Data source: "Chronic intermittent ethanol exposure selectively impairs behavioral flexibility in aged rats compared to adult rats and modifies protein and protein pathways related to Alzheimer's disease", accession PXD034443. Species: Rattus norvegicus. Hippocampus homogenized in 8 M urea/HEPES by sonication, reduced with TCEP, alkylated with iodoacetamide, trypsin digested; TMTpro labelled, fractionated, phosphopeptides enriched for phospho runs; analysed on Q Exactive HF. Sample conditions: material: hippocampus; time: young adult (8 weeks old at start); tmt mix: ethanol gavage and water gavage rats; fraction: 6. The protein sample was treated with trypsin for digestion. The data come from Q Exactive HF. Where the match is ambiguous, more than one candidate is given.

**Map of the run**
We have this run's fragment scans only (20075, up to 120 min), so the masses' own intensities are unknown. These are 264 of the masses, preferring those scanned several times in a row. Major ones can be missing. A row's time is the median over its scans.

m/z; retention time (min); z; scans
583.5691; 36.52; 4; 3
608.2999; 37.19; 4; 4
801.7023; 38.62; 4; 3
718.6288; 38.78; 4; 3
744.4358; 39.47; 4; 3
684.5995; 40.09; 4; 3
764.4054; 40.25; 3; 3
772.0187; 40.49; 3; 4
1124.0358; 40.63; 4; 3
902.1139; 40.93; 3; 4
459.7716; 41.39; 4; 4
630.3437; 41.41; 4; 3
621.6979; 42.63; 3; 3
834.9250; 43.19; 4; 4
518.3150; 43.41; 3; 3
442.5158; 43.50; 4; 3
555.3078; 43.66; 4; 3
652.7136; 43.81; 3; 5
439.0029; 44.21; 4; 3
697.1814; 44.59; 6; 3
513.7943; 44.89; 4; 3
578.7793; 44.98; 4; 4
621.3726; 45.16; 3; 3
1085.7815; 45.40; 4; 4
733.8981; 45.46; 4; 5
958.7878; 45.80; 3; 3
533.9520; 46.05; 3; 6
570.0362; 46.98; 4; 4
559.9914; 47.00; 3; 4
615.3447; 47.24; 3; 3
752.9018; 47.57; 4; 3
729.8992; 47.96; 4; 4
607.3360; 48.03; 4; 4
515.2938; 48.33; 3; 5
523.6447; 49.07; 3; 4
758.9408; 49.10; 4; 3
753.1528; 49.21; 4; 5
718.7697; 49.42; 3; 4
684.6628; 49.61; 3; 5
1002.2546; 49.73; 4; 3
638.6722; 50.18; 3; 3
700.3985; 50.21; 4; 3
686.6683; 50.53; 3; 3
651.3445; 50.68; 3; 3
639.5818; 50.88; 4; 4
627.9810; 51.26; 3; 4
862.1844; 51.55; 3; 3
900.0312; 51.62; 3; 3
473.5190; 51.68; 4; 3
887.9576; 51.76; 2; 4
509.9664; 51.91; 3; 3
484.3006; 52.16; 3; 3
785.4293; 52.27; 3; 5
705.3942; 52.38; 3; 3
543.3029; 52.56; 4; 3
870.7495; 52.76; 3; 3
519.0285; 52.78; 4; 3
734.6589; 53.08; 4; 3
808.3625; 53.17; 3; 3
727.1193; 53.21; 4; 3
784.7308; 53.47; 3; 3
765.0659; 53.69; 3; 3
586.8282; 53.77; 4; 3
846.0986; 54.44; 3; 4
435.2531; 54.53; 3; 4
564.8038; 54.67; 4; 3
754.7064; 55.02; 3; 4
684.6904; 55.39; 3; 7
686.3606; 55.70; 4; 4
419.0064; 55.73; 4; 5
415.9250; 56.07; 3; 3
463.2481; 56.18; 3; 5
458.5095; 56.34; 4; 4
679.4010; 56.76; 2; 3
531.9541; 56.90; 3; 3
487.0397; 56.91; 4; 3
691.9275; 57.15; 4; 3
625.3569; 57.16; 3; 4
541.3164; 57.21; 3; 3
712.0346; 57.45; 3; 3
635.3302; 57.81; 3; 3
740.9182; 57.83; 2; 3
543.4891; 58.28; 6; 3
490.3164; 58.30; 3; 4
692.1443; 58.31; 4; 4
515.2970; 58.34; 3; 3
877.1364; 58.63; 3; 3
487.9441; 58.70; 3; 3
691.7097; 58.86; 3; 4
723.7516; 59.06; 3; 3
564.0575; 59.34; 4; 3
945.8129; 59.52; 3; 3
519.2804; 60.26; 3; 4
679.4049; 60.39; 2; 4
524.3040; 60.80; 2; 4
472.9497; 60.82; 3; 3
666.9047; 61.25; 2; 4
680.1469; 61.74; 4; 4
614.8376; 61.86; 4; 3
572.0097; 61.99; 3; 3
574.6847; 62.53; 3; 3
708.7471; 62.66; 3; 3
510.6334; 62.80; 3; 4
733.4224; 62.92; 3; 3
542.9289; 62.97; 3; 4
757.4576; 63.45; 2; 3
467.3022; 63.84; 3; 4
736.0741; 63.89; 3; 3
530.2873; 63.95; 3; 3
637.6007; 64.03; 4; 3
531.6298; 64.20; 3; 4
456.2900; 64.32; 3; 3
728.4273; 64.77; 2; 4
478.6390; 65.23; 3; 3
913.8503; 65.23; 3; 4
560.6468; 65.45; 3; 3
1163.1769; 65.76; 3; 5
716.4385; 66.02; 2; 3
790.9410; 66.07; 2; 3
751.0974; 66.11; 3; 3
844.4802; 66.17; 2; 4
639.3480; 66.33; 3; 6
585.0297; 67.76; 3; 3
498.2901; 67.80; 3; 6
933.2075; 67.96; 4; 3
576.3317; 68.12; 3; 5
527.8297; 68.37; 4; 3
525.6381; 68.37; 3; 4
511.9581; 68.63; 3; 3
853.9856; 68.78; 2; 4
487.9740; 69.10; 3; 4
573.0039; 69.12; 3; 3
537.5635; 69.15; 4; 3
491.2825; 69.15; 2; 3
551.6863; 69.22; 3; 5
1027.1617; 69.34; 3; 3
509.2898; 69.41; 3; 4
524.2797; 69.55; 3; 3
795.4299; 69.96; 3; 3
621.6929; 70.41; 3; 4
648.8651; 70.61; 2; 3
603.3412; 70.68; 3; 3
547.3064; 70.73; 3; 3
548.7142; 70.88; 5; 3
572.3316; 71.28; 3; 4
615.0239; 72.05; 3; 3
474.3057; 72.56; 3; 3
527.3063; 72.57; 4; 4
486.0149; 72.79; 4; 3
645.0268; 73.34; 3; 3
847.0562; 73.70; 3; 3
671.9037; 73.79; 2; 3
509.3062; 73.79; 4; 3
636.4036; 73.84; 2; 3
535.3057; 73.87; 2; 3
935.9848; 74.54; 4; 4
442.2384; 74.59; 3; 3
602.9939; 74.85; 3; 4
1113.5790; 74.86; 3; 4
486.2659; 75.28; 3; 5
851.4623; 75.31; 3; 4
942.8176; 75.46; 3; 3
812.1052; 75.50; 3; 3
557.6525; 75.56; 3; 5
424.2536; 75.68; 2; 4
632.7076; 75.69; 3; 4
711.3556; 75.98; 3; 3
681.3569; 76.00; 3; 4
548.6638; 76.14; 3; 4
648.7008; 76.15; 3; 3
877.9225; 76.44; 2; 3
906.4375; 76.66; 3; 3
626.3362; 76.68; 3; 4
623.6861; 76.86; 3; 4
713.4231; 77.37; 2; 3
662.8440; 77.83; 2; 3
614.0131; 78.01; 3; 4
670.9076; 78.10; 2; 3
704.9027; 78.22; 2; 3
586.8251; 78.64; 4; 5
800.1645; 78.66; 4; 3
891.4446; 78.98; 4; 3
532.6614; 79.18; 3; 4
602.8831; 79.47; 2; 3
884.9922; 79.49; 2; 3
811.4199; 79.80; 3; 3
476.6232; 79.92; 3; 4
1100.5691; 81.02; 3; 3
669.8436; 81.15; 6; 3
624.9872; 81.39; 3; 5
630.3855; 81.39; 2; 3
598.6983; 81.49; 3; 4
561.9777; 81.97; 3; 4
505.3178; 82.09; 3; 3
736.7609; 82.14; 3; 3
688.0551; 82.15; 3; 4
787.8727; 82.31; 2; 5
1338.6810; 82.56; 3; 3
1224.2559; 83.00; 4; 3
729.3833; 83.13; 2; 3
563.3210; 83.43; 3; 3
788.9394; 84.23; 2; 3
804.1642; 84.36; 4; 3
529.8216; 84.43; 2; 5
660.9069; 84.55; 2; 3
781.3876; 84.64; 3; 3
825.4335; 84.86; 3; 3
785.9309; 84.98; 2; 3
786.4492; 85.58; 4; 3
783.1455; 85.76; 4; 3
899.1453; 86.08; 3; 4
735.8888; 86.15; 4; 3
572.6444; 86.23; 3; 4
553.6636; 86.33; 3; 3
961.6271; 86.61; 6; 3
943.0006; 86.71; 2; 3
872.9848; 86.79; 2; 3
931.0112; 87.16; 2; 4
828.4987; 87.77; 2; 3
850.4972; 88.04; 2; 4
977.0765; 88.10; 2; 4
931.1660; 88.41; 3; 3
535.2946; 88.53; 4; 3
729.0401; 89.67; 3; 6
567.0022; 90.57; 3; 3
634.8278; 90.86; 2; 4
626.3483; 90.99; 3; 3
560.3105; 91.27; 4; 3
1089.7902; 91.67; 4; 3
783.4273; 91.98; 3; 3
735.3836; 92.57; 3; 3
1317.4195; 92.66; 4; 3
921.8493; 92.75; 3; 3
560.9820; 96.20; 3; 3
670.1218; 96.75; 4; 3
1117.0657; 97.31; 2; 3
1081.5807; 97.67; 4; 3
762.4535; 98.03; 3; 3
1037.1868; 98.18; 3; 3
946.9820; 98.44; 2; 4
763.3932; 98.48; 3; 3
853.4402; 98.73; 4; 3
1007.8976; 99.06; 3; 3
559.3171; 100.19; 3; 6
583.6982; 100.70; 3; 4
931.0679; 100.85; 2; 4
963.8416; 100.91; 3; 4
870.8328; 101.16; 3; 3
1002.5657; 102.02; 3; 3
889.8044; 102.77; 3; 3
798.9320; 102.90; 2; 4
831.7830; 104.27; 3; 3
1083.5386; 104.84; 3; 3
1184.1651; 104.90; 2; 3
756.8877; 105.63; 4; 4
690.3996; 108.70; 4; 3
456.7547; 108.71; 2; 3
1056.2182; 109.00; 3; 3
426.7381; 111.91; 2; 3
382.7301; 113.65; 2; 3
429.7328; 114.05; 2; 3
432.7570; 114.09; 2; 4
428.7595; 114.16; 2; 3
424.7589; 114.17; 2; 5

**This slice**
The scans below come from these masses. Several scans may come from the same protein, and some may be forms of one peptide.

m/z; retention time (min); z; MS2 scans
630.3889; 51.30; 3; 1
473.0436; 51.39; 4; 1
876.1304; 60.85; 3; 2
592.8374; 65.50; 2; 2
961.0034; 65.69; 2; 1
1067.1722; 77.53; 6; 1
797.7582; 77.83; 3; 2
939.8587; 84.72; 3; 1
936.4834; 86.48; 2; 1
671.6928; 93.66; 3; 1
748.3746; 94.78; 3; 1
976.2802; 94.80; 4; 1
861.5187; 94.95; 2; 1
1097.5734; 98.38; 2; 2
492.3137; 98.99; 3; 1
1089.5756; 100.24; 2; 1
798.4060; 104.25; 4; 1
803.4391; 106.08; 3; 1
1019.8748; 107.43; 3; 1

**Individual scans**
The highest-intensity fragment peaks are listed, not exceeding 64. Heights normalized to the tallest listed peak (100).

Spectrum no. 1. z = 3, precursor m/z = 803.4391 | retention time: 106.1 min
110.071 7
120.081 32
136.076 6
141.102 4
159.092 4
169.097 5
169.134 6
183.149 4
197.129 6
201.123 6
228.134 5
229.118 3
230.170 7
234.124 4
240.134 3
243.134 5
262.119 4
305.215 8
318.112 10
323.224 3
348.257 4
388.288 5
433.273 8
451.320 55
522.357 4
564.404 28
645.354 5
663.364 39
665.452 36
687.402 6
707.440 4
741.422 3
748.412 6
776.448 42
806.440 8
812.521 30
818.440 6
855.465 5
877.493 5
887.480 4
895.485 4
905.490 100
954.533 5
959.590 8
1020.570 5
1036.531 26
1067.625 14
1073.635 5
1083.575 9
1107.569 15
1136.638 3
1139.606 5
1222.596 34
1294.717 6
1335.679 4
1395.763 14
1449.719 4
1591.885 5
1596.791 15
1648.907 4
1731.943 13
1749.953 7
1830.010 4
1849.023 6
Identified fragments: y1 +K[TMTpro] = 451.320, y2 +L = 564.404, y3 +T = 665.452, y4 +F = 812.521, y5 +F = 959.590, y6 +N = 1073.635, b1 +[TMTpro]-Q = 433.273, b3 +TE = 663.364, b4 +L = 776.448, b5 +E = 905.490, b6 +M = 1036.531, b7 +A = 1107.569, b8 +D = 1222.596, b9 +L = 1335.679, b10 +N = 1449.719, b11 +F = 1596.791, b3-H2O = 645.354, b5-H2O = 887.480, a5 = 877.493, int DL-CO = 201.123, int LN = 228.134, int DL = 229.118, int NF-CO = 234.124, int EL = 243.134, int NF = 262.119, int MAD = 318.112, imm F = 120.081, intact tag = 305.215
Best candidate: [TMTpro]-QTELEMADLNFFTLK[TMTpro] (prob. 0.99)
Protein: Adenylate cyclase type 1 (Adcy1, A0ABK0LB28)

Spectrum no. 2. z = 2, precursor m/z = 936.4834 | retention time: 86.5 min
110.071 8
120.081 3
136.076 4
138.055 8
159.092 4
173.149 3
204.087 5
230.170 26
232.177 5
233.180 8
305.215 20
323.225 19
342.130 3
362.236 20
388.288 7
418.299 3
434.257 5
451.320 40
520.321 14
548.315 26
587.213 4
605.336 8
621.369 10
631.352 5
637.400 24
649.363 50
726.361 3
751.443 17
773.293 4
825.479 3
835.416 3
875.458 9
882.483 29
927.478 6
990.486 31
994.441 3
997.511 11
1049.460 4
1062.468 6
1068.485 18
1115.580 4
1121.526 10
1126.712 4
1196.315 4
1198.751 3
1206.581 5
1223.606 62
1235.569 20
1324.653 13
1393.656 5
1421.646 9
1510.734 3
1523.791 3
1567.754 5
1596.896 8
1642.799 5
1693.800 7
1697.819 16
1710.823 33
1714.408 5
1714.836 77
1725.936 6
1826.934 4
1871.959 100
Identified fragments: y1 +K[TMTpro] = 451.320, y2 +W = 637.400, y3 +N = 751.443, y4 +M = 882.483, y5 +D = 997.511, y7 +PE = 1223.606, y8 +T = 1324.653, y9 +W = 1510.734, b1 +[TMTpro]-G = 362.236, b2 +W = 548.315, b3 +T = 649.363, b5 +PE = 875.458, b6 +D = 990.486, b7 +M = 1121.526, b8 +N = 1235.569, b9 +W = 1421.646, y7-NH3 = 1206.581, b3-H2O = 631.352, a2 = 520.321, a3 = 621.369, a9 = 1393.656, prec-H2O++ = 927.478, prec = 1871.959, int PED = 342.130, int PEDMN = 587.213, int PEDMNW = 773.293, imm W = 159.092, intact tag = 305.215
Best candidate: [TMTpro]-GWTPEDMNWK[TMTpro] (prob. 0.99)
Protein: LIM domain 7 (Lmo7, A0ABK0LP56)

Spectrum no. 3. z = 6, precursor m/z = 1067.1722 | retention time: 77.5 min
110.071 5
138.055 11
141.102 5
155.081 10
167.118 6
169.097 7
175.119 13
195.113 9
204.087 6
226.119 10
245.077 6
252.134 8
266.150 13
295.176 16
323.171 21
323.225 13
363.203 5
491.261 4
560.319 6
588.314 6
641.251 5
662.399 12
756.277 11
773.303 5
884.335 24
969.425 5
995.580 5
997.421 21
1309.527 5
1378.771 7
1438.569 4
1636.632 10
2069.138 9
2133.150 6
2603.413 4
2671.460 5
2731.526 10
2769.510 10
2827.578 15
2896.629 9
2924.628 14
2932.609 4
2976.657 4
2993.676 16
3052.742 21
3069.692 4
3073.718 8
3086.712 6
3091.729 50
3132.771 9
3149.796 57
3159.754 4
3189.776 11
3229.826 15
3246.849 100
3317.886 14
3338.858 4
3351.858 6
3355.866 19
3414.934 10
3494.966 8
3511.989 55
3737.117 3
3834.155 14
Identified fragments: none made
Best candidate: none found

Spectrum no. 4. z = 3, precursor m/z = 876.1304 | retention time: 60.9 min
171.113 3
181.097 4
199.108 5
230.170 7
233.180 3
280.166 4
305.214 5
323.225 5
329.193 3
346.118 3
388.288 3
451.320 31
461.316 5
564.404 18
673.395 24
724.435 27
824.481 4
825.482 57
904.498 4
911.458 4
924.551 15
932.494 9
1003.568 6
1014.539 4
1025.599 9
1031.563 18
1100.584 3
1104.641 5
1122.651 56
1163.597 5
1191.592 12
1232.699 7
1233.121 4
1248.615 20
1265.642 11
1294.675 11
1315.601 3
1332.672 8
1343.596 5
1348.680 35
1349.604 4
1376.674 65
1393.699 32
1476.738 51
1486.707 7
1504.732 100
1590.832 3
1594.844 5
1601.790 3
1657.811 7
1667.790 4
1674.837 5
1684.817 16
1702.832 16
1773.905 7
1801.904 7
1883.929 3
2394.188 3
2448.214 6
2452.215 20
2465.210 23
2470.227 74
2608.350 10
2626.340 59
Identified fragments: y1 +K[TMTpro] = 451.320, y2 +L = 564.404, y3 +C[Carbamidomethyl] = 724.435, y4 +T = 825.482, y5 +V = 924.551, y6 +T = 1025.599, y7 +P = 1122.651, b1 +[TMTpro]-R = 461.316, b3 +PD = 673.395, b5 +C[Carbamidomethyl]V = 932.494, b6 +V = 1031.563, b7 +C[Carbamidomethyl] = 1191.592, b8 +G = 1248.615, b9 +Q = 1376.674, b10 +Q = 1504.732, b11 +P = 1601.790, b12 +T = 1702.832, b13 +V = 1801.904, y7-H2O = 1104.641, y8-H2O = 1232.699, b6-NH3 = 1014.539, b12-H2O = 1684.817, a5 = 904.498, a6 = 1003.568, a7 = 1163.597, a9 = 1348.680, a10 = 1476.738, a12 = 1674.837, a13 = 1773.905, int PT-CO = 171.113, int PT-H2O = 181.097, int PT = 199.108, int C[Carbamidomethyl]GQ = 346.118, intact tag = 305.214
Best candidate: [TMTpro]-RPDC[Carbamidomethyl]VVC[Carbamidomethyl]GQQPTVTC[Carbamidomethyl]LK[TMTpro] (prob. 0.99)
Protein: Adenylyltransferase and sulfurtransferase MOCS3 (Mocs3, A0ABK0L1R3)

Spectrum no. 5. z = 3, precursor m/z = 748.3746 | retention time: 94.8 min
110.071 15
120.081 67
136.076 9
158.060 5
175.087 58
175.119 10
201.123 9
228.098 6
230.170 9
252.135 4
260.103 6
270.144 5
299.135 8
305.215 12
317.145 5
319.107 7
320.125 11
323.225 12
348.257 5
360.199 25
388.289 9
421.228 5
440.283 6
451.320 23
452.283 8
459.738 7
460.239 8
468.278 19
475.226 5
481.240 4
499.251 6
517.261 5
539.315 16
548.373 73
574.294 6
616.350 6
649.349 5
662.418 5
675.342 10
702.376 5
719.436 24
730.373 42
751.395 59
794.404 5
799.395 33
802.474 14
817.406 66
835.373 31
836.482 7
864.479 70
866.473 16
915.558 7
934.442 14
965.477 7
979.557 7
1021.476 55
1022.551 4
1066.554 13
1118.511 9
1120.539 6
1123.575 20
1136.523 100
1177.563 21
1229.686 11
Identified fragments: y1 +R = 175.119, y3 +GQ = 360.199, y4 +D = 475.226, y5 +V = 574.294, y6 +T = 675.342, y7 +C[Carbamidomethyl] = 835.373, y8 +V = 934.442, y9 +S = 1021.476, y10 +V = 1120.539, y11 +G = 1177.563, b1 +[TMTpro]-F = 452.283, b2 +S = 539.315, b4 +PD = 751.395, b5 +L = 864.479, b6 +W[Oxidation] = 1066.554, b7 +G = 1123.575, a5 = 836.482, imm F = 120.081, intact tag = 305.215
Best candidate: [TMTpro]-FSPDLW[Oxidation]GVSVC[Carbamidomethyl]TVDGQR (prob. 0.90)
Protein: Glutaminase kidney isoform, mitochondrial (Gls, P13264)

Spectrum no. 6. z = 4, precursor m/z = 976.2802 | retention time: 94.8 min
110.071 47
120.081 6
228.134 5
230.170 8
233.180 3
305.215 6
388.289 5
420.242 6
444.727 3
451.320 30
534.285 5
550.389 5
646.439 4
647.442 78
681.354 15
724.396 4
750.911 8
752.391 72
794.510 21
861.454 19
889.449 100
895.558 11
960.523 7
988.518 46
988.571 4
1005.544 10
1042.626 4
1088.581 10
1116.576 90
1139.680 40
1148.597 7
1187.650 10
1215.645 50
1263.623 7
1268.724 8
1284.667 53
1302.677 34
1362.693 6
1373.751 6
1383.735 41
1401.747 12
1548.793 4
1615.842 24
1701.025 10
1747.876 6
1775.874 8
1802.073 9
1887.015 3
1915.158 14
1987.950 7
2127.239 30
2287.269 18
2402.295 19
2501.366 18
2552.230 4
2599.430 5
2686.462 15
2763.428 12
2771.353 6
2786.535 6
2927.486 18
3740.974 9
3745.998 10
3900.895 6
Identified fragments: y1 +K[TMTpro] = 451.320, y2 +V = 550.389, y3 +P = 647.442, y4 +F = 794.510, y5 +T = 895.558, y6 +F = 1042.626, y7 +P = 1139.680, y8 +E = 1268.724, y9 +K[TMTpro] = 1701.025, y10 +T = 1802.073, y11 +L = 1915.158, y13 +PD = 2127.239, y14 +C[Carbamidomethyl] = 2287.269, y15 +D = 2402.295, y16 +V = 2501.366, y19 +VSV = 2786.535, b1 +[TMTpro]-D = 420.242, b2 +N = 534.285, b3 +F = 681.354, b4 +A = 752.391, b5 +H = 889.449, b6 +V = 988.518, b7 +Q = 1116.576, b8 +V = 1215.645, b9 +S = 1302.677, b10 +V = 1401.747, b11++ +V = 750.911, b12 +D = 1615.842, b13 +C[Carbamidomethyl] = 1775.874, b15 +PD = 1987.950, b19 = 2763.428, b9-H2O = 1284.667, b10-H2O = 1383.735, a4 = 724.396, a5 = 861.454, a6 = 960.523, a7 = 1088.581, a8 = 1187.650, a10 = 1373.751, a13 = 1747.876, int VQ = 228.134, int PDLTK[TMTpro]E = 988.571, imm H = 110.071, imm F = 120.081, intact tag = 305.215
Best candidate: [TMTpro]-DNFAHVQVSVVDC[Carbamidomethyl]PDLTK[TMTpro]EPFTFPVK[TMTpro] (prob. 0.99)
Protein: Ester hydrolase C11orf54 homolog (Q5U2Q3)

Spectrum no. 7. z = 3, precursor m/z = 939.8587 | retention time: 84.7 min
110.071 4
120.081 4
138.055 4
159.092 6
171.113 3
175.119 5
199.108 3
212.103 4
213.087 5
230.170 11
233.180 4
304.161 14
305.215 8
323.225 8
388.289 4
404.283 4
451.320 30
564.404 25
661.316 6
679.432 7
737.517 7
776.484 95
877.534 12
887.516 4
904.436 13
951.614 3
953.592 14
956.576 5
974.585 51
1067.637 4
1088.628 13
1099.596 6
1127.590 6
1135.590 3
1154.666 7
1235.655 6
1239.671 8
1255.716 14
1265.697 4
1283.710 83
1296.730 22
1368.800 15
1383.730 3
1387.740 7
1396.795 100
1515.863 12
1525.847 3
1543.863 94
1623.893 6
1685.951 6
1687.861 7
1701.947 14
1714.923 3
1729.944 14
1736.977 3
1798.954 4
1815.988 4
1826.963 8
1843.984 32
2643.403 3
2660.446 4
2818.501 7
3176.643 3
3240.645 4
Identified fragments: y1 +K[TMTpro] = 451.320, y2 +I = 564.404, y3 +D = 679.432, y4 +P = 776.484, y5 +T = 877.534, y6 +P = 974.585, y7 +N = 1088.628, b1 +[TMTpro]-K[TMTpro] = 737.517, b3 +TD = 953.592, b4 +N = 1067.637, b5 +S = 1154.666, b6 +E = 1283.710, b7 +I = 1396.795, b8 +F = 1543.863, b9 +W = 1729.944, b10 +N = 1843.984, b14++ = 1127.590, y6-H2O = 956.576, b6-H2O = 1265.697, b8-H2O = 1525.847, b10-NH3 = 1826.963, a6 = 1255.716, a7 = 1368.800, a8 = 1515.863, a9 = 1701.947, a10 = 1815.988, int PT-CO = 171.113, int PT = 199.108, int NP = 212.103, int PD = 213.087, imm F = 120.081, imm W = 159.092, intact tag = 305.215
Best candidate: [TMTpro]-K[TMTpro]TDNSEIFWNPTPDIK[TMTpro] (prob. 0.99)
Protein: Oxysterol-binding protein (Osbpl8, A0A0G2JXN8)

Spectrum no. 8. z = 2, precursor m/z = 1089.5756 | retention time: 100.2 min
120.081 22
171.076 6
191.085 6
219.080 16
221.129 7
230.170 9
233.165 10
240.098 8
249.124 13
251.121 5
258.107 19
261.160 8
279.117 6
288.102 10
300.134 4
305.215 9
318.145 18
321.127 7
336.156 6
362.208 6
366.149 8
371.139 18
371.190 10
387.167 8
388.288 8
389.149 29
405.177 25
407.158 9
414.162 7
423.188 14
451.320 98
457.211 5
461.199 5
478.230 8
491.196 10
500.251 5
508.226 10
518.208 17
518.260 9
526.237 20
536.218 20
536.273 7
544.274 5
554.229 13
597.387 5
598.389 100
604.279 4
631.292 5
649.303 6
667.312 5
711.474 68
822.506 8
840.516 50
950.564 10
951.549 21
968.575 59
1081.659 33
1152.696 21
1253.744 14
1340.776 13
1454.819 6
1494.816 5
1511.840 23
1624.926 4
Identified fragments: y1 +K[TMTpro] = 451.320, y2 +F = 598.389, y3 +L = 711.474, y4 +E = 840.516, y5 +Q = 968.575, y6 +I = 1081.659, y7 +A = 1152.696, y8 +T = 1253.744, y9 +S = 1340.776, y10 +N = 1454.819, y11 +G = 1511.840, y12 +I = 1624.926, b2 +MS = 219.080, b4 +ST = 407.158, b5 +F = 554.229, b6 +I = 667.312, y4-H2O = 822.506, y5-H2O = 950.564, y5-NH3 = 951.549, y11-NH3 = 1494.816, b3-H2O = 288.102, b4-H2O = 389.149, b5-H2O = 536.218, b6-H2O = 649.303, a2 = 191.085, a5 = 526.237, int TF-CO = 221.129, int FI-CO = 233.165, int QE-H2O = 240.098, int TF = 249.124, int QE = 258.107, int FI = 261.160, int STF-H2O = 318.145, int STF = 336.156, int TFI = 362.208, int IQE = 371.190, int SSTF = 423.188, int QELF = 518.260, imm F = 120.081, intact tag = 305.215
Best candidate: MSSTFIGNSTAIQELFK[TMTpro] (prob. 0.99)
Protein: Tubulin beta-3 chain (Tubb3, Q4QRB4)

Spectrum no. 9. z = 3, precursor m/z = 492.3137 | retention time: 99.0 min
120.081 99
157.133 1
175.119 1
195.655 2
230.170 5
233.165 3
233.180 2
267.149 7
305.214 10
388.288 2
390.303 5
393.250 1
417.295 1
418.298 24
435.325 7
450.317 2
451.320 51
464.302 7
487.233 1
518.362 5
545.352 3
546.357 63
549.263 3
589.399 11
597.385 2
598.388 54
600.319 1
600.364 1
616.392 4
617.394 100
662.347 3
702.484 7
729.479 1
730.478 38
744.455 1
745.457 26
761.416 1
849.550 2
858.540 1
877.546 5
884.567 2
Identified fragments: y1 +K[TMTpro] = 451.320, y2 +F = 598.388, y3 +F = 745.457, y4 +L = 858.540, b1 +[TMTpro]-L = 418.298, b2 +Q = 546.357, b3 +A = 617.394, b4 +L = 730.478, b5 +F = 877.546, b3-NH3 = 600.364, a1 = 390.303, a2 = 518.362, a3 = 589.399, a4 = 702.484, a5 = 849.550, imm F = 120.081, intact tag = 305.214
Best candidate: [TMTpro]-LQALFFK[TMTpro] (prob. 0.99)
Protein: Dishevelled associated activator of morphogenesis 2 (Daam2, A0A0G2K988)

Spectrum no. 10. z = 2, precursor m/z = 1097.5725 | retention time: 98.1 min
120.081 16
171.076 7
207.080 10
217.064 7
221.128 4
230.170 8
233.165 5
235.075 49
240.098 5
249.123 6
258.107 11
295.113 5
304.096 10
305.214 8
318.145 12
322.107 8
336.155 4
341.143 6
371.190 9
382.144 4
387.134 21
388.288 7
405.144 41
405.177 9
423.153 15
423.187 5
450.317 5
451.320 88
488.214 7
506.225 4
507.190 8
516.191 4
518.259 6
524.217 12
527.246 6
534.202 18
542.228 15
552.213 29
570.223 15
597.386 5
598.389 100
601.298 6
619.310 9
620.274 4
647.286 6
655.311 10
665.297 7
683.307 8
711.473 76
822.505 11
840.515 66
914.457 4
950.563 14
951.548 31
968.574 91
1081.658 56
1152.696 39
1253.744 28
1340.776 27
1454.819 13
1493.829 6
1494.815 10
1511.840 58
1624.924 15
Against scan 8, this peptide measures about 15.99 Da heavier. The peaks in common include that scan's y5, y6, y7, y8, y9, y10, y11 and y12. Shifted by that mass: that scan's b2 to 235.075, b4 to 423.153, b5 to 570.223, b6 to 683.307.
Identified fragments: y1 +K[TMTpro] = 451.320, y2 +F = 598.389, y3 +L = 711.473, y4 +E = 840.515, y5 +Q = 968.574, y6 +I = 1081.658, y7 +A = 1152.696, y8 +T = 1253.744, y9 +S = 1340.776, y10 +N = 1454.819, y11 +G = 1511.840, y12 +I = 1624.924, b2 +M[Oxidation]S = 235.075, b3 +S = 322.107, b4 +T = 423.153, b5 +F = 570.223, b6 +I = 683.307, y4-H2O = 822.505, y5-H2O = 950.563, y5-NH3 = 951.548, y11-H2O = 1493.829, y11-NH3 = 1494.815, b2-CH4SO = 171.076, b2-H2O = 217.064, b3-CH4SO = 258.107, b3-H2O = 304.096, b4-H2O = 405.144, b5-CH4SO = 506.225, b5-H2O = 552.213, b6-CH4SO = 619.310, b6-H2O = 665.297, a2 = 207.080, a5 = 542.228, a6 = 655.311, int TF-CO = 221.128, int TF = 249.123, int STF-H2O = 318.145, int STF = 336.155, int IQE = 371.190, int SSTF = 423.187, int QELF = 518.259, imm F = 120.081, intact tag = 305.214
Best candidate: M[Oxidation]SSTFIGNSTAIQELFK[TMTpro] (prob. 0.99)
Protein: Tubulin beta-3 chain (Tubb3, Q4QRB4)

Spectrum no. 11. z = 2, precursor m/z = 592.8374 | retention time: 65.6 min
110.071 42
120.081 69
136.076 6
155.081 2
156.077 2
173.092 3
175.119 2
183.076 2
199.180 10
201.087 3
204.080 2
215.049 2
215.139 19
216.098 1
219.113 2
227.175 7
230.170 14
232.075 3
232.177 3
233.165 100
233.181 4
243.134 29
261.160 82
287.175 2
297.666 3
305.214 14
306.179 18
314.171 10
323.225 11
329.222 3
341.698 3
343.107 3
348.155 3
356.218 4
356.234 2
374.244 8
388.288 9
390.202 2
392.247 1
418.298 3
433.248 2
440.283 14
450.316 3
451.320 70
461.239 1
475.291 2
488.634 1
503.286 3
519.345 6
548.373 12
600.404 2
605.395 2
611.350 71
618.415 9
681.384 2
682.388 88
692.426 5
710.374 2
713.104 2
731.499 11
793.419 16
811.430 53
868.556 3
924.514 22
Identified fragments: y1 +K[TMTpro] = 451.320, y2 +C[Carbamidomethyl] = 611.350, y3 +A = 682.388, y4 +E = 811.430, y5 +L = 924.514, b2 +FL = 261.160, b3 +L = 374.244, b4 +E = 503.286, y4-H2O = 793.419, b3-H2O = 356.234, a2 = 233.165, a4 = 475.291, int EA-CO = 173.092, int EA-H2O = 183.076, int LL-CO = 199.180, int EA = 201.087, int AC[Carbamidomethyl]-CO = 204.080, int LE-CO = 215.139, int LL = 227.175, int AC[Carbamidomethyl] = 232.075, int LE = 243.134, int LEA = 314.171, int LLE = 356.218, imm F = 120.081, intact tag = 305.214
Best candidate: FLLEAC[Carbamidomethyl]K[TMTpro] (prob. 0.85); alternatively FLIEAC[Carbamidomethyl]K[TMTpro] (prob. 0.10)
Protein: Glutaminase kidney isoform, mitochondrial (Gls, P13264) (or a close relative)

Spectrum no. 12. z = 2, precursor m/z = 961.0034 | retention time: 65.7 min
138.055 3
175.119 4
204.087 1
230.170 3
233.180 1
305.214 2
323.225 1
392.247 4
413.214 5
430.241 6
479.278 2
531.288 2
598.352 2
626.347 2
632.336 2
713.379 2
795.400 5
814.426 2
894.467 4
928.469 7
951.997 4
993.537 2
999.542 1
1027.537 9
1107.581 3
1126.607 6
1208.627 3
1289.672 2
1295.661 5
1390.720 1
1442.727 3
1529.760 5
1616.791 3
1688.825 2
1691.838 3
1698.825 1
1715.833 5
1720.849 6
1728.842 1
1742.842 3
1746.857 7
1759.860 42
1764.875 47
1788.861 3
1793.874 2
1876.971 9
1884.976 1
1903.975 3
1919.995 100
Identified fragments: y1 +R = 175.119, y4 +PGT = 430.241, y5 +T = 531.288, y6 +T = 632.336, y7 +Y = 795.400, y8 +V = 894.467, y9 +V = 993.537, y10 +N = 1107.581, y11 +T = 1208.627, y12 +S = 1295.661, y13 +F = 1442.727, y14 +S = 1529.760, b1 +[TMTpro]-S = 392.247, b2 +S = 479.278, b3 +F = 626.347, b4 +S = 713.379, b5 +T = 814.426, b6 +N = 928.469, b7 +V = 1027.537, b8 +V = 1126.607, b9 +Y = 1289.672, b10 +T = 1390.720, y4-NH3 = 413.214, a3 = 598.352, a7 = 999.542, prec-H2O++ = 951.997, intact tag = 305.214
Best candidate: [TMTpro]-SSFSTNVVYTTPGTR (prob. 0.99)
Protein: Adenylate cyclase type 1 (Adcy1, A0ABK0LB28)

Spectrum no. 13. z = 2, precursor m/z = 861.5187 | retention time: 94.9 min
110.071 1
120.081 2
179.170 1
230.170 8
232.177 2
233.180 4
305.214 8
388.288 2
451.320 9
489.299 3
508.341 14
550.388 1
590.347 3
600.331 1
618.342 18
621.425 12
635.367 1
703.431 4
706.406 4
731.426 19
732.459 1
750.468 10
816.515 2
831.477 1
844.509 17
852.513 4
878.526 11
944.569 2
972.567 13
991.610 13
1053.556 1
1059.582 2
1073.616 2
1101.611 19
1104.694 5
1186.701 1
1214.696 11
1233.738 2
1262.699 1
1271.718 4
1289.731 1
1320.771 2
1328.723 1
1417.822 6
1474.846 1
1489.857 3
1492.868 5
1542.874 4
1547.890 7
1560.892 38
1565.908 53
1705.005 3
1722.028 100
Identified fragments: y1 +K[TMTpro] = 451.320, y2 +G = 508.341, y3 +L = 621.425, y4 +E = 750.468, y5 +Q = 878.526, y6 +L = 991.610, y7 +I = 1104.694, y8 +E = 1233.738, y9 +S = 1320.771, b2 +[TMTpro]-PS = 489.299, b3 +E = 618.342, b4 +I = 731.426, b5 +L = 844.509, b6 +Q = 972.567, b7 +E = 1101.611, b8 +L = 1214.696, b9 +G = 1271.718, y4-H2O = 732.459, b3-H2O = 600.331, a3 = 590.347, a4 = 703.431, a5 = 816.515, a6 = 944.569, a7 = 1073.616, a8 = 1186.701, prec-H2O++ = 852.513, prec = 1722.028, intact tag = 305.214
Best candidate: [TMTpro]-PSEILQELGK[TMTpro] (prob. 0.99)
Protein: Glutaminase kidney isoform, mitochondrial (Gls, P13264)

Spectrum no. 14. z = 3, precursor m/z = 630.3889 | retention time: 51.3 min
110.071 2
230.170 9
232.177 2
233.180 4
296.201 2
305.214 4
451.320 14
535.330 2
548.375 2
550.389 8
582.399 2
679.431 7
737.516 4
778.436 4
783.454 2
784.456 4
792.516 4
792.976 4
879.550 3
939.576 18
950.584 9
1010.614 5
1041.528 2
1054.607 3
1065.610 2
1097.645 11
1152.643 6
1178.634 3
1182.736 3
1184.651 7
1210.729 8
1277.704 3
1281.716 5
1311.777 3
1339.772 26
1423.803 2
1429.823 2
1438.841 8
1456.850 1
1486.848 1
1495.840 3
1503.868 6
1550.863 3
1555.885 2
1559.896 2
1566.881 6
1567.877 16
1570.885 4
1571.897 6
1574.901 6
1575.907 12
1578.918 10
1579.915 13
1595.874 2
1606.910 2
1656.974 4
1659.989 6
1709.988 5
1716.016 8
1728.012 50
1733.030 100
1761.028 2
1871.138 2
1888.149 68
Identified fragments: y1 +K[TMTpro] = 451.320, y2 +V = 550.389, y3 +E = 679.431, y4 +L = 792.516, y5 +S = 879.550, y6 +A = 950.584, y7 +D = 1065.610, y8 +S = 1152.643, b1 +[TMTpro]-K[TMTpro] = 737.516, b3 +SD = 939.576, b4 +A = 1010.614, b5 +S = 1097.645, b6 +L = 1210.729, b7 +E = 1339.772, b8 +V = 1438.841, a6 = 1182.736, a7 = 1311.777, intact tag = 305.214
Best candidate: [TMTpro]-K[TMTpro]SDASLEVK[TMTpro] (prob. 0.99)
Protein: MAP7 domain-containing protein 2 (Map7d2, D4A4L4)

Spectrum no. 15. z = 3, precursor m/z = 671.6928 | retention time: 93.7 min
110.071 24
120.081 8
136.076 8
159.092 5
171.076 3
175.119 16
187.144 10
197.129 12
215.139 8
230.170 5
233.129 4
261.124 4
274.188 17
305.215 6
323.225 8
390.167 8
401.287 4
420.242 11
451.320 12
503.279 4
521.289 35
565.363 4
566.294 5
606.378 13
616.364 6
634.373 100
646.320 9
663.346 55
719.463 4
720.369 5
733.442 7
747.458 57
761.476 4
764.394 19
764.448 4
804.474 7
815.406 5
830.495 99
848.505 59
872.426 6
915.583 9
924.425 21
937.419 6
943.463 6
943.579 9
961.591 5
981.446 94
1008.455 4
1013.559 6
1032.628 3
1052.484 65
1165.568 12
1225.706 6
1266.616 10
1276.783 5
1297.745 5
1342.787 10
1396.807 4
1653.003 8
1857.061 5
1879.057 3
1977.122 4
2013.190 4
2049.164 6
Identified fragments: y1 +R = 175.119, y2 +V = 274.188, y4 +YE = 566.294, y5 +P = 663.346, y6 +T = 764.394, y7 +C[Carbamidomethyl] = 924.425, y8 +G = 981.446, y9 +A = 1052.484, y10 +L = 1165.568, y11 +T = 1266.616, b1 +[TMTpro]-D = 420.242, b2 +T = 521.289, b3 +L = 634.373, b4 +L = 747.458, b5 +T = 848.505, b6 +L = 961.591, b7 +A = 1032.628, y5-NH3 = 646.320, b2-H2O = 503.279, b3-H2O = 616.364, b5-H2O = 830.495, b6-H2O = 943.579, a3 = 606.378, a4 = 719.463, int TL-CO = 187.144, int TL-H2O = 197.129, int TL = 215.139, int PY-CO = 233.129, int PY = 261.124, int PYE = 390.167, imm Y = 136.076, intact tag = 305.215
Best candidate: [TMTpro]-DTLLTLAGC[Carbamidomethyl]TPYEVR (prob. 0.99)
Protein: Probable E3 ubiquitin-protein ligase IRF2BPL (Irf2bpl, Q5EIC4)

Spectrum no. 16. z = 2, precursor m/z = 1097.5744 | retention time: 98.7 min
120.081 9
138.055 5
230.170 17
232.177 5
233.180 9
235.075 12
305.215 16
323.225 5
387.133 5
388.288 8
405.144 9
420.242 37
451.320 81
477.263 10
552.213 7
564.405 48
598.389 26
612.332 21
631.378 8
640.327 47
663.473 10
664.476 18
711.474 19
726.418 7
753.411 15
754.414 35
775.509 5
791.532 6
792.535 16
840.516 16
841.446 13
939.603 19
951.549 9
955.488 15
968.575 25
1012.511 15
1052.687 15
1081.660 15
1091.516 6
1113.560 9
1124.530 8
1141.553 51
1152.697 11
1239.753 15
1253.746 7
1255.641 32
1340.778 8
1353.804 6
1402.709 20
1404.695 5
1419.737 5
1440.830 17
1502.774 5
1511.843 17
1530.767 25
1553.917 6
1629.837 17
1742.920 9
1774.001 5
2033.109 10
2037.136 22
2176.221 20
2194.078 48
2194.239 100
The same precursor as scan 10. The peaks in common include scan 10's y3, y4, y5, y6, y7, y8, y9 and y11.
Identified fragments: y1 +K[TMTpro] = 451.320, y2 +F = 598.389, y3 +L = 711.474, y4 +E = 840.516, y5 +Q = 968.575, y6 +I = 1081.660, y7 +A = 1152.697, y8 +T = 1253.746, y9 +S = 1340.778, y11 +GN = 1511.843, b2 +M[Oxidation]S = 235.075, y5-NH3 = 951.549, b4-H2O = 405.144, b5-H2O = 552.213, imm F = 120.081, intact tag = 305.215
Best candidate: M[Oxidation]SSTFIGNSTAIQELFK[TMTpro] (prob. 0.99)
Protein: Tubulin beta-3 chain (Tubb3, Q4QRB4)

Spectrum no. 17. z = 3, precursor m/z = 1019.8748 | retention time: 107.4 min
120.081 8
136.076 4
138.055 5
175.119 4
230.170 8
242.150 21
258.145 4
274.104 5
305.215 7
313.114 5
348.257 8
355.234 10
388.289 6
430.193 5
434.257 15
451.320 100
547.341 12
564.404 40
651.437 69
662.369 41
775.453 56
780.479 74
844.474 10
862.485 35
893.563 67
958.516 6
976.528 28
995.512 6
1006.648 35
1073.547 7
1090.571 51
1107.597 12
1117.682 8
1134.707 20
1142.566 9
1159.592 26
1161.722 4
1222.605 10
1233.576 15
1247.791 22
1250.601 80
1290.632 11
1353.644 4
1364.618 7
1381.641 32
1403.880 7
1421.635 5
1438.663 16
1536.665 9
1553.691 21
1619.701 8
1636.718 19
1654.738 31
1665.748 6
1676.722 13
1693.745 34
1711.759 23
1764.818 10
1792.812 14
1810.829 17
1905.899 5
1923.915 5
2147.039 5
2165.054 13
Identified fragments: y1 +K[TMTpro] = 451.320, y2 +L = 564.404, y3 +S = 651.437, y4 +E = 780.479, y5 +L = 893.563, y6 +L = 1006.648, y7 +Q = 1134.707, y8 +L = 1247.791, y10 +GV = 1403.880, b1 +[TMTpro]-E = 434.257, b2 +L = 547.341, b3 +D = 662.369, b4 +L = 775.453, b5 +S = 862.485, b6 +N = 976.528, b7 +N = 1090.571, b8 +C[Carbamidomethyl] = 1250.601, b9 +M = 1381.641, b10 +G = 1438.663, b11 +D = 1553.691, b12 +T = 1654.738, b13 +G = 1711.759, b14 +V = 1810.829, b15 +L = 1923.915, b17 +QL = 2165.054, y7-NH3 = 1117.682, b5-H2O = 844.474, b6-H2O = 958.516, b7-NH3 = 1073.547, b8-NH3 = 1233.576, b9-NH3 = 1364.618, b10-NH3 = 1421.635, b11-NH3 = 1536.665, b12-H2O = 1636.718, b13-H2O = 1693.745, b14-H2O = 1792.812, b15-H2O = 1905.899, b17-H2O = 2147.039, a8 = 1222.605, a9 = 1353.644, int LQ = 242.150, int TGV = 258.145, int GDT = 274.104, int LQL = 355.234, int DLSN = 430.193, intact tag = 305.215
Best candidate: [TMTpro]-ELDLSNNC[Carbamidomethyl]MGDTGVLQLLESLK[TMTpro] (prob. 0.99)
Protein: a variant or close relative of Ribonuclease inhibitor (Rnh1, P29315)

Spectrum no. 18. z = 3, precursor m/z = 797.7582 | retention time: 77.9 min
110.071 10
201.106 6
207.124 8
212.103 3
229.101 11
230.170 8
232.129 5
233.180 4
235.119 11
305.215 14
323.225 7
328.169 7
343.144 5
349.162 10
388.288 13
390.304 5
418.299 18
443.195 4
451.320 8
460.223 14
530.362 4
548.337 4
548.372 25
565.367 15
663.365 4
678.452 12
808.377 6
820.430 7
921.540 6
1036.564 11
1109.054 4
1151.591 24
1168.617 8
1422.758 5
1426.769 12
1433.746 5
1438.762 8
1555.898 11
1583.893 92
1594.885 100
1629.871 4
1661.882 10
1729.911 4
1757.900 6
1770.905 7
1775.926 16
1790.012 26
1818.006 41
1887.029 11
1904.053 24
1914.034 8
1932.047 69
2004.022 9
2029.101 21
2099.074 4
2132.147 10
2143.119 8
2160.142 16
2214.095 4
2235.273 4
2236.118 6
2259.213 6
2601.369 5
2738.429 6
Identified fragments: y2 +VN = 232.129, y4 +PM = 460.223, y7 +PHN = 808.377, b1 +[TMTpro]-L = 418.299, b2 +F = 565.367, b3 +L = 678.452, b5 +NE = 921.540, b6 +D = 1036.564, b7 +D = 1151.591, b8 +K[TMTpro] = 1583.893, b10 +PH = 1818.006, b11 +N = 1932.047, b12 +P = 2029.101, b13 +M = 2160.142, b14 +V = 2259.213, y4-NH3 = 443.195, b11-H2O = 1914.034, b13-NH3 = 2143.119, a1 = 390.304, a8 = 1555.898, a10 = 1790.012, a11 = 1904.053, a13 = 2132.147, int PM-CO = 201.106, int PH-CO = 207.124, int NP = 212.103, int PM = 229.101, int PH = 235.119, int PMV = 328.169, int NPM = 343.144, int PHN = 349.162, int K[TMTpro]P = 530.362, int DK[TMTpro] = 548.337, int DDK[TMTpro] = 663.365, imm H = 110.071, intact tag = 305.215
Best candidate: [TMTpro]-LFLNEDDK[TMTpro]PHNPMVN (prob. 0.99)
Protein: Glutaminase kidney isoform, mitochondrial (Gls, P13264)

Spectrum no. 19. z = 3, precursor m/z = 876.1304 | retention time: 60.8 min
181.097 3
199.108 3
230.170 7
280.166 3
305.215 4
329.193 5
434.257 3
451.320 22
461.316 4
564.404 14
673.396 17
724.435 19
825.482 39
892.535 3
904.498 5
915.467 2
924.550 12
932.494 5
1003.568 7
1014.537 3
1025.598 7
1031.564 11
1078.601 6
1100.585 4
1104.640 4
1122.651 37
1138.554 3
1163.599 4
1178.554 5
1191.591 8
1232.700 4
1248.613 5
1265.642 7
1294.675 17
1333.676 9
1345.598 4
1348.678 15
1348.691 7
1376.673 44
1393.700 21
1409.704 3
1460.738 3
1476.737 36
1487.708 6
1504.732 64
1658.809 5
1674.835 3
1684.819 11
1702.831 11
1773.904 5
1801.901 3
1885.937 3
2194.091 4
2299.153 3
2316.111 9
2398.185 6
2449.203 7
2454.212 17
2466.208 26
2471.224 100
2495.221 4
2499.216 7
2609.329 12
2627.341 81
Same precursor as scan 4 and at about the same time. The peaks in common include that scan's b13, y1, y2, y3, y4, y5, y6 and y7.
Identified fragments: y1 +K[TMTpro] = 451.320, y2 +L = 564.404, y3 +C[Carbamidomethyl] = 724.435, y4 +T = 825.482, y5 +V = 924.550, y6 +T = 1025.598, y7 +P = 1122.651, b1 +[TMTpro]-R = 461.316, b3 +PD = 673.396, b5 +C[Carbamidomethyl]V = 932.494, b6 +V = 1031.564, b7 +C[Carbamidomethyl] = 1191.591, b8 +G = 1248.613, b9 +Q = 1376.673, b10 +Q = 1504.732, b12 +PT = 1702.831, b13 +V = 1801.901, y7-H2O = 1104.640, y8-H2O = 1232.700, b5-NH3 = 915.467, b6-NH3 = 1014.537, b10-NH3 = 1487.708, b12-H2O = 1684.819, b14-NH3 = 1885.937, a5 = 904.498, a6 = 1003.568, a7 = 1163.599, a9 = 1348.678, a10 = 1476.737, a12 = 1674.835, a13 = 1773.904, int PT-H2O = 181.097, int PT = 199.108, intact tag = 305.215
Best candidate: [TMTpro]-RPDC[Carbamidomethyl]VVC[Carbamidomethyl]GQQPTVTC[Carbamidomethyl]LK[TMTpro] (prob. 0.99)
Protein: Adenylyltransferase and sulfurtransferase MOCS3 (Mocs3, A0ABK0L1R3)

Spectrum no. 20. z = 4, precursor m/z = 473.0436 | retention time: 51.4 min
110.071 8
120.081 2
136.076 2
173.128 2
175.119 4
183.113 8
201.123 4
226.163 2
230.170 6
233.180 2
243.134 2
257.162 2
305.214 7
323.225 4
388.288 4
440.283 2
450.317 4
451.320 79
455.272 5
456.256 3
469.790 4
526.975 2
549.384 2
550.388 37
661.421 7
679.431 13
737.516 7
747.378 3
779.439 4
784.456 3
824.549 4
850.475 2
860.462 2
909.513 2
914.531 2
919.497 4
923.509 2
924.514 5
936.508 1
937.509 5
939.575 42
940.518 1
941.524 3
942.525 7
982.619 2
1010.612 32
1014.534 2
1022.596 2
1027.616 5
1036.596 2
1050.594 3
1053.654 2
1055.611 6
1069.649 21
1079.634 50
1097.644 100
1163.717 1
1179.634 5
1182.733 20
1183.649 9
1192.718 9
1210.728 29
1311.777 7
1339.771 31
The same neutral mass as scan 14, in a different charge state and at about the same time. Shared peaks include that scan's b3, b4, b5, b6, b7, y1, y2 and y3.
Identified fragments: y1 +K[TMTpro] = 451.320, y1++ = 226.163, y2 +V = 550.388, y3 +E = 679.431, b1 +[TMTpro]-K[TMTpro] = 737.516, b2 +S = 824.549, b3 +D = 939.575, b4 +A = 1010.612, b5 +S = 1097.644, b6 +L = 1210.728, b7 +E = 1339.771, y3-H2O = 661.421, b5-H2O = 1079.634, b6-H2O = 1192.718, a4 = 982.619, a5 = 1069.649, a6 = 1182.733, a7 = 1311.777, int SL-CO = 173.128, int SL-H2O = 183.113, int SL = 201.123, int LE = 243.134, intact tag = 305.214
Best candidate: [TMTpro]-K[TMTpro]SDASLEVK[TMTpro] (prob. 0.99)
Protein: MAP7 domain-containing protein 2 (Map7d2, D4A4L4)

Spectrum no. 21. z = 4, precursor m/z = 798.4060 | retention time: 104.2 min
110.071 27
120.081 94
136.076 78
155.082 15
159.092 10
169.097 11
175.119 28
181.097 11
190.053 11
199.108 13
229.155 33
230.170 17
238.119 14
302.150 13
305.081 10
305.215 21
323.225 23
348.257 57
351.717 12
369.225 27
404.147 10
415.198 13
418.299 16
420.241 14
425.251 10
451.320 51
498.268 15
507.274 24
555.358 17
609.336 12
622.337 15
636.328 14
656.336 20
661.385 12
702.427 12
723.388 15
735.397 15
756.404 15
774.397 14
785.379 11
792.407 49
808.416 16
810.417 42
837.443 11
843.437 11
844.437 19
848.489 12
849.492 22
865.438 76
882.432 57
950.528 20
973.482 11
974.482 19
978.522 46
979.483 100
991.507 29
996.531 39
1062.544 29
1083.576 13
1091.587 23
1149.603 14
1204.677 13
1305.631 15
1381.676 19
Identified fragments: y1 +R = 175.119, y3 +PP = 369.225, y4 +E = 498.268, y6 +AS = 656.336, y7 +E = 785.379, y8 +P = 882.432, y9 +P = 979.483, y13 = 1381.676, b1 +[TMTpro]-D = 420.241, b2 +S = 507.274, b5 +PFG = 808.416, b6 +G = 865.438, b7 +L = 978.522, a6 = 837.443, a7 = 950.528, int PFG = 302.150, imm F = 120.081, intact tag = 305.215
Best candidate: [TMTpro]-DSPFGGLPTFSLAQSPASFPPEASEPPR (prob. 0.90)
Protein: Rho GTPase activating protein 23 (Arhgap23, F1M2D4)

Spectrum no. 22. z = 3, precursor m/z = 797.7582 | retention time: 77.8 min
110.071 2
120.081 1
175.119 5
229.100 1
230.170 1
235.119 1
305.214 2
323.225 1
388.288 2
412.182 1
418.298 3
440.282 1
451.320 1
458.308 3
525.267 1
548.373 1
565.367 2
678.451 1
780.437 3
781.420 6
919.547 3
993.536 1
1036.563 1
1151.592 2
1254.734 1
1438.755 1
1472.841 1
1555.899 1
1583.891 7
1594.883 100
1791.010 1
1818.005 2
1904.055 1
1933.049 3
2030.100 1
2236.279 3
Same precursor as scan 18 and at about the same time. Shared peaks include scan 18's b1, b2, b3, b6, b7, b8 and b10.
Identified fragments: b1 +[TMTpro]-L = 418.298, b2 +F = 565.367, b3 +L = 678.451, b6 +NED = 1036.563, b7 +D = 1151.592, b8 +K[TMTpro] = 1583.891, b10 +PH = 1818.005, a8 = 1555.899, imm H = 110.071, imm F = 120.081, intact tag = 305.214
Best candidate: [TMTpro]-LFLNEDDK[TMTpro]PHNPMVN (prob. 0.90)
Protein: Glutaminase kidney isoform, mitochondrial (Gls, P13264)

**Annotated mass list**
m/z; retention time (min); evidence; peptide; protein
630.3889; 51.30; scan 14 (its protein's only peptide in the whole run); [TMTpro]-K[TMTpro]SDASLEVK[TMTpro]; Map7d2 (rests on one peptide)
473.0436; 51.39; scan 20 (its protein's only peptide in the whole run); [TMTpro]-K[TMTpro]SDASLEVK[TMTpro]; Map7d2 (rests on one peptide)
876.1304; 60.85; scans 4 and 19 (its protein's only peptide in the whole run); [TMTpro]-RPDC[Carbamidomethyl]VVC[Carbamidomethyl]GQQPTVTC[Carbamidomethyl]LK[TMTpro]; Mocs3 (rests on one peptide)
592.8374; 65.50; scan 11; FLLEAC[Carbamidomethyl]K[TMTpro]; Gls (or a close relative)
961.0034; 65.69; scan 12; [TMTpro]-SSFSTNVVYTTPGTR; Adcy1
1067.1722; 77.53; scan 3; unknown; -
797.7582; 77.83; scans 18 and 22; [TMTpro]-LFLNEDDK[TMTpro]PHNPMVN; Gls
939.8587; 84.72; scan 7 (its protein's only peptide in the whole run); [TMTpro]-K[TMTpro]TDNSEIFWNPTPDIK[TMTpro]; Osbpl8 (rests on one peptide)
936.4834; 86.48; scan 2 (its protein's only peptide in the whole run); [TMTpro]-GWTPEDMNWK[TMTpro]; Lmo7 (rests on one peptide)
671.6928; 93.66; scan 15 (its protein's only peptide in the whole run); [TMTpro]-DTLLTLAGC[Carbamidomethyl]TPYEVR; Irf2bpl (rests on one peptide)
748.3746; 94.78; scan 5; [TMTpro]-FSPDLW[Oxidation]GVSVC[Carbamidomethyl]TVDGQR; Gls
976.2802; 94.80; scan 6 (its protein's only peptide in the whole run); [TMTpro]-DNFAHVQVSVVDC[Carbamidomethyl]PDLTK[TMTpro]EPFTFPVK[TMTpro]; Ester hydrolase C11orf54 homolog (Q5U2Q3) (rests on one peptide)
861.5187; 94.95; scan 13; [TMTpro]-PSEILQELGK[TMTpro]; Gls
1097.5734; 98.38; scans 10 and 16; M[Oxidation]SSTFIGNSTAIQELFK[TMTpro]; Tubb3
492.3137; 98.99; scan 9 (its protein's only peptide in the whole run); [TMTpro]-LQALFFK[TMTpro]; Daam2 (rests on one peptide)
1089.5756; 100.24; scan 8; MSSTFIGNSTAIQELFK[TMTpro]; Tubb3
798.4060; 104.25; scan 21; [TMTpro]-DSPFGGLPTFSLAQSPASFPPEASEPPR; Arhgap23
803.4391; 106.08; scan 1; [TMTpro]-QTELEMADLNFFTLK[TMTpro]; Adcy1
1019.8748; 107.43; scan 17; [TMTpro]-ELDLSNNC[Carbamidomethyl]MGDTGVLQLLESLK[TMTpro]; a variant or close relative of Rnh1

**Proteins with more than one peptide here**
- Scans 1 and 12: 2 peptides of Adenylate cyclase type 1 (Adcy1, A0ABK0LB28). These scans cover residues 549-563 and 576-590 of its 1119 residues.
- Scans 5, 11, 13, 18 and 22: 4 peptides of Glutaminase kidney isoform, mitochondrial (Gls, P13264). These scans cover residues 76-85, 261-277, 326-340 and 609-615 of its 674 residues. 1 of the peptides could also come from a close relative.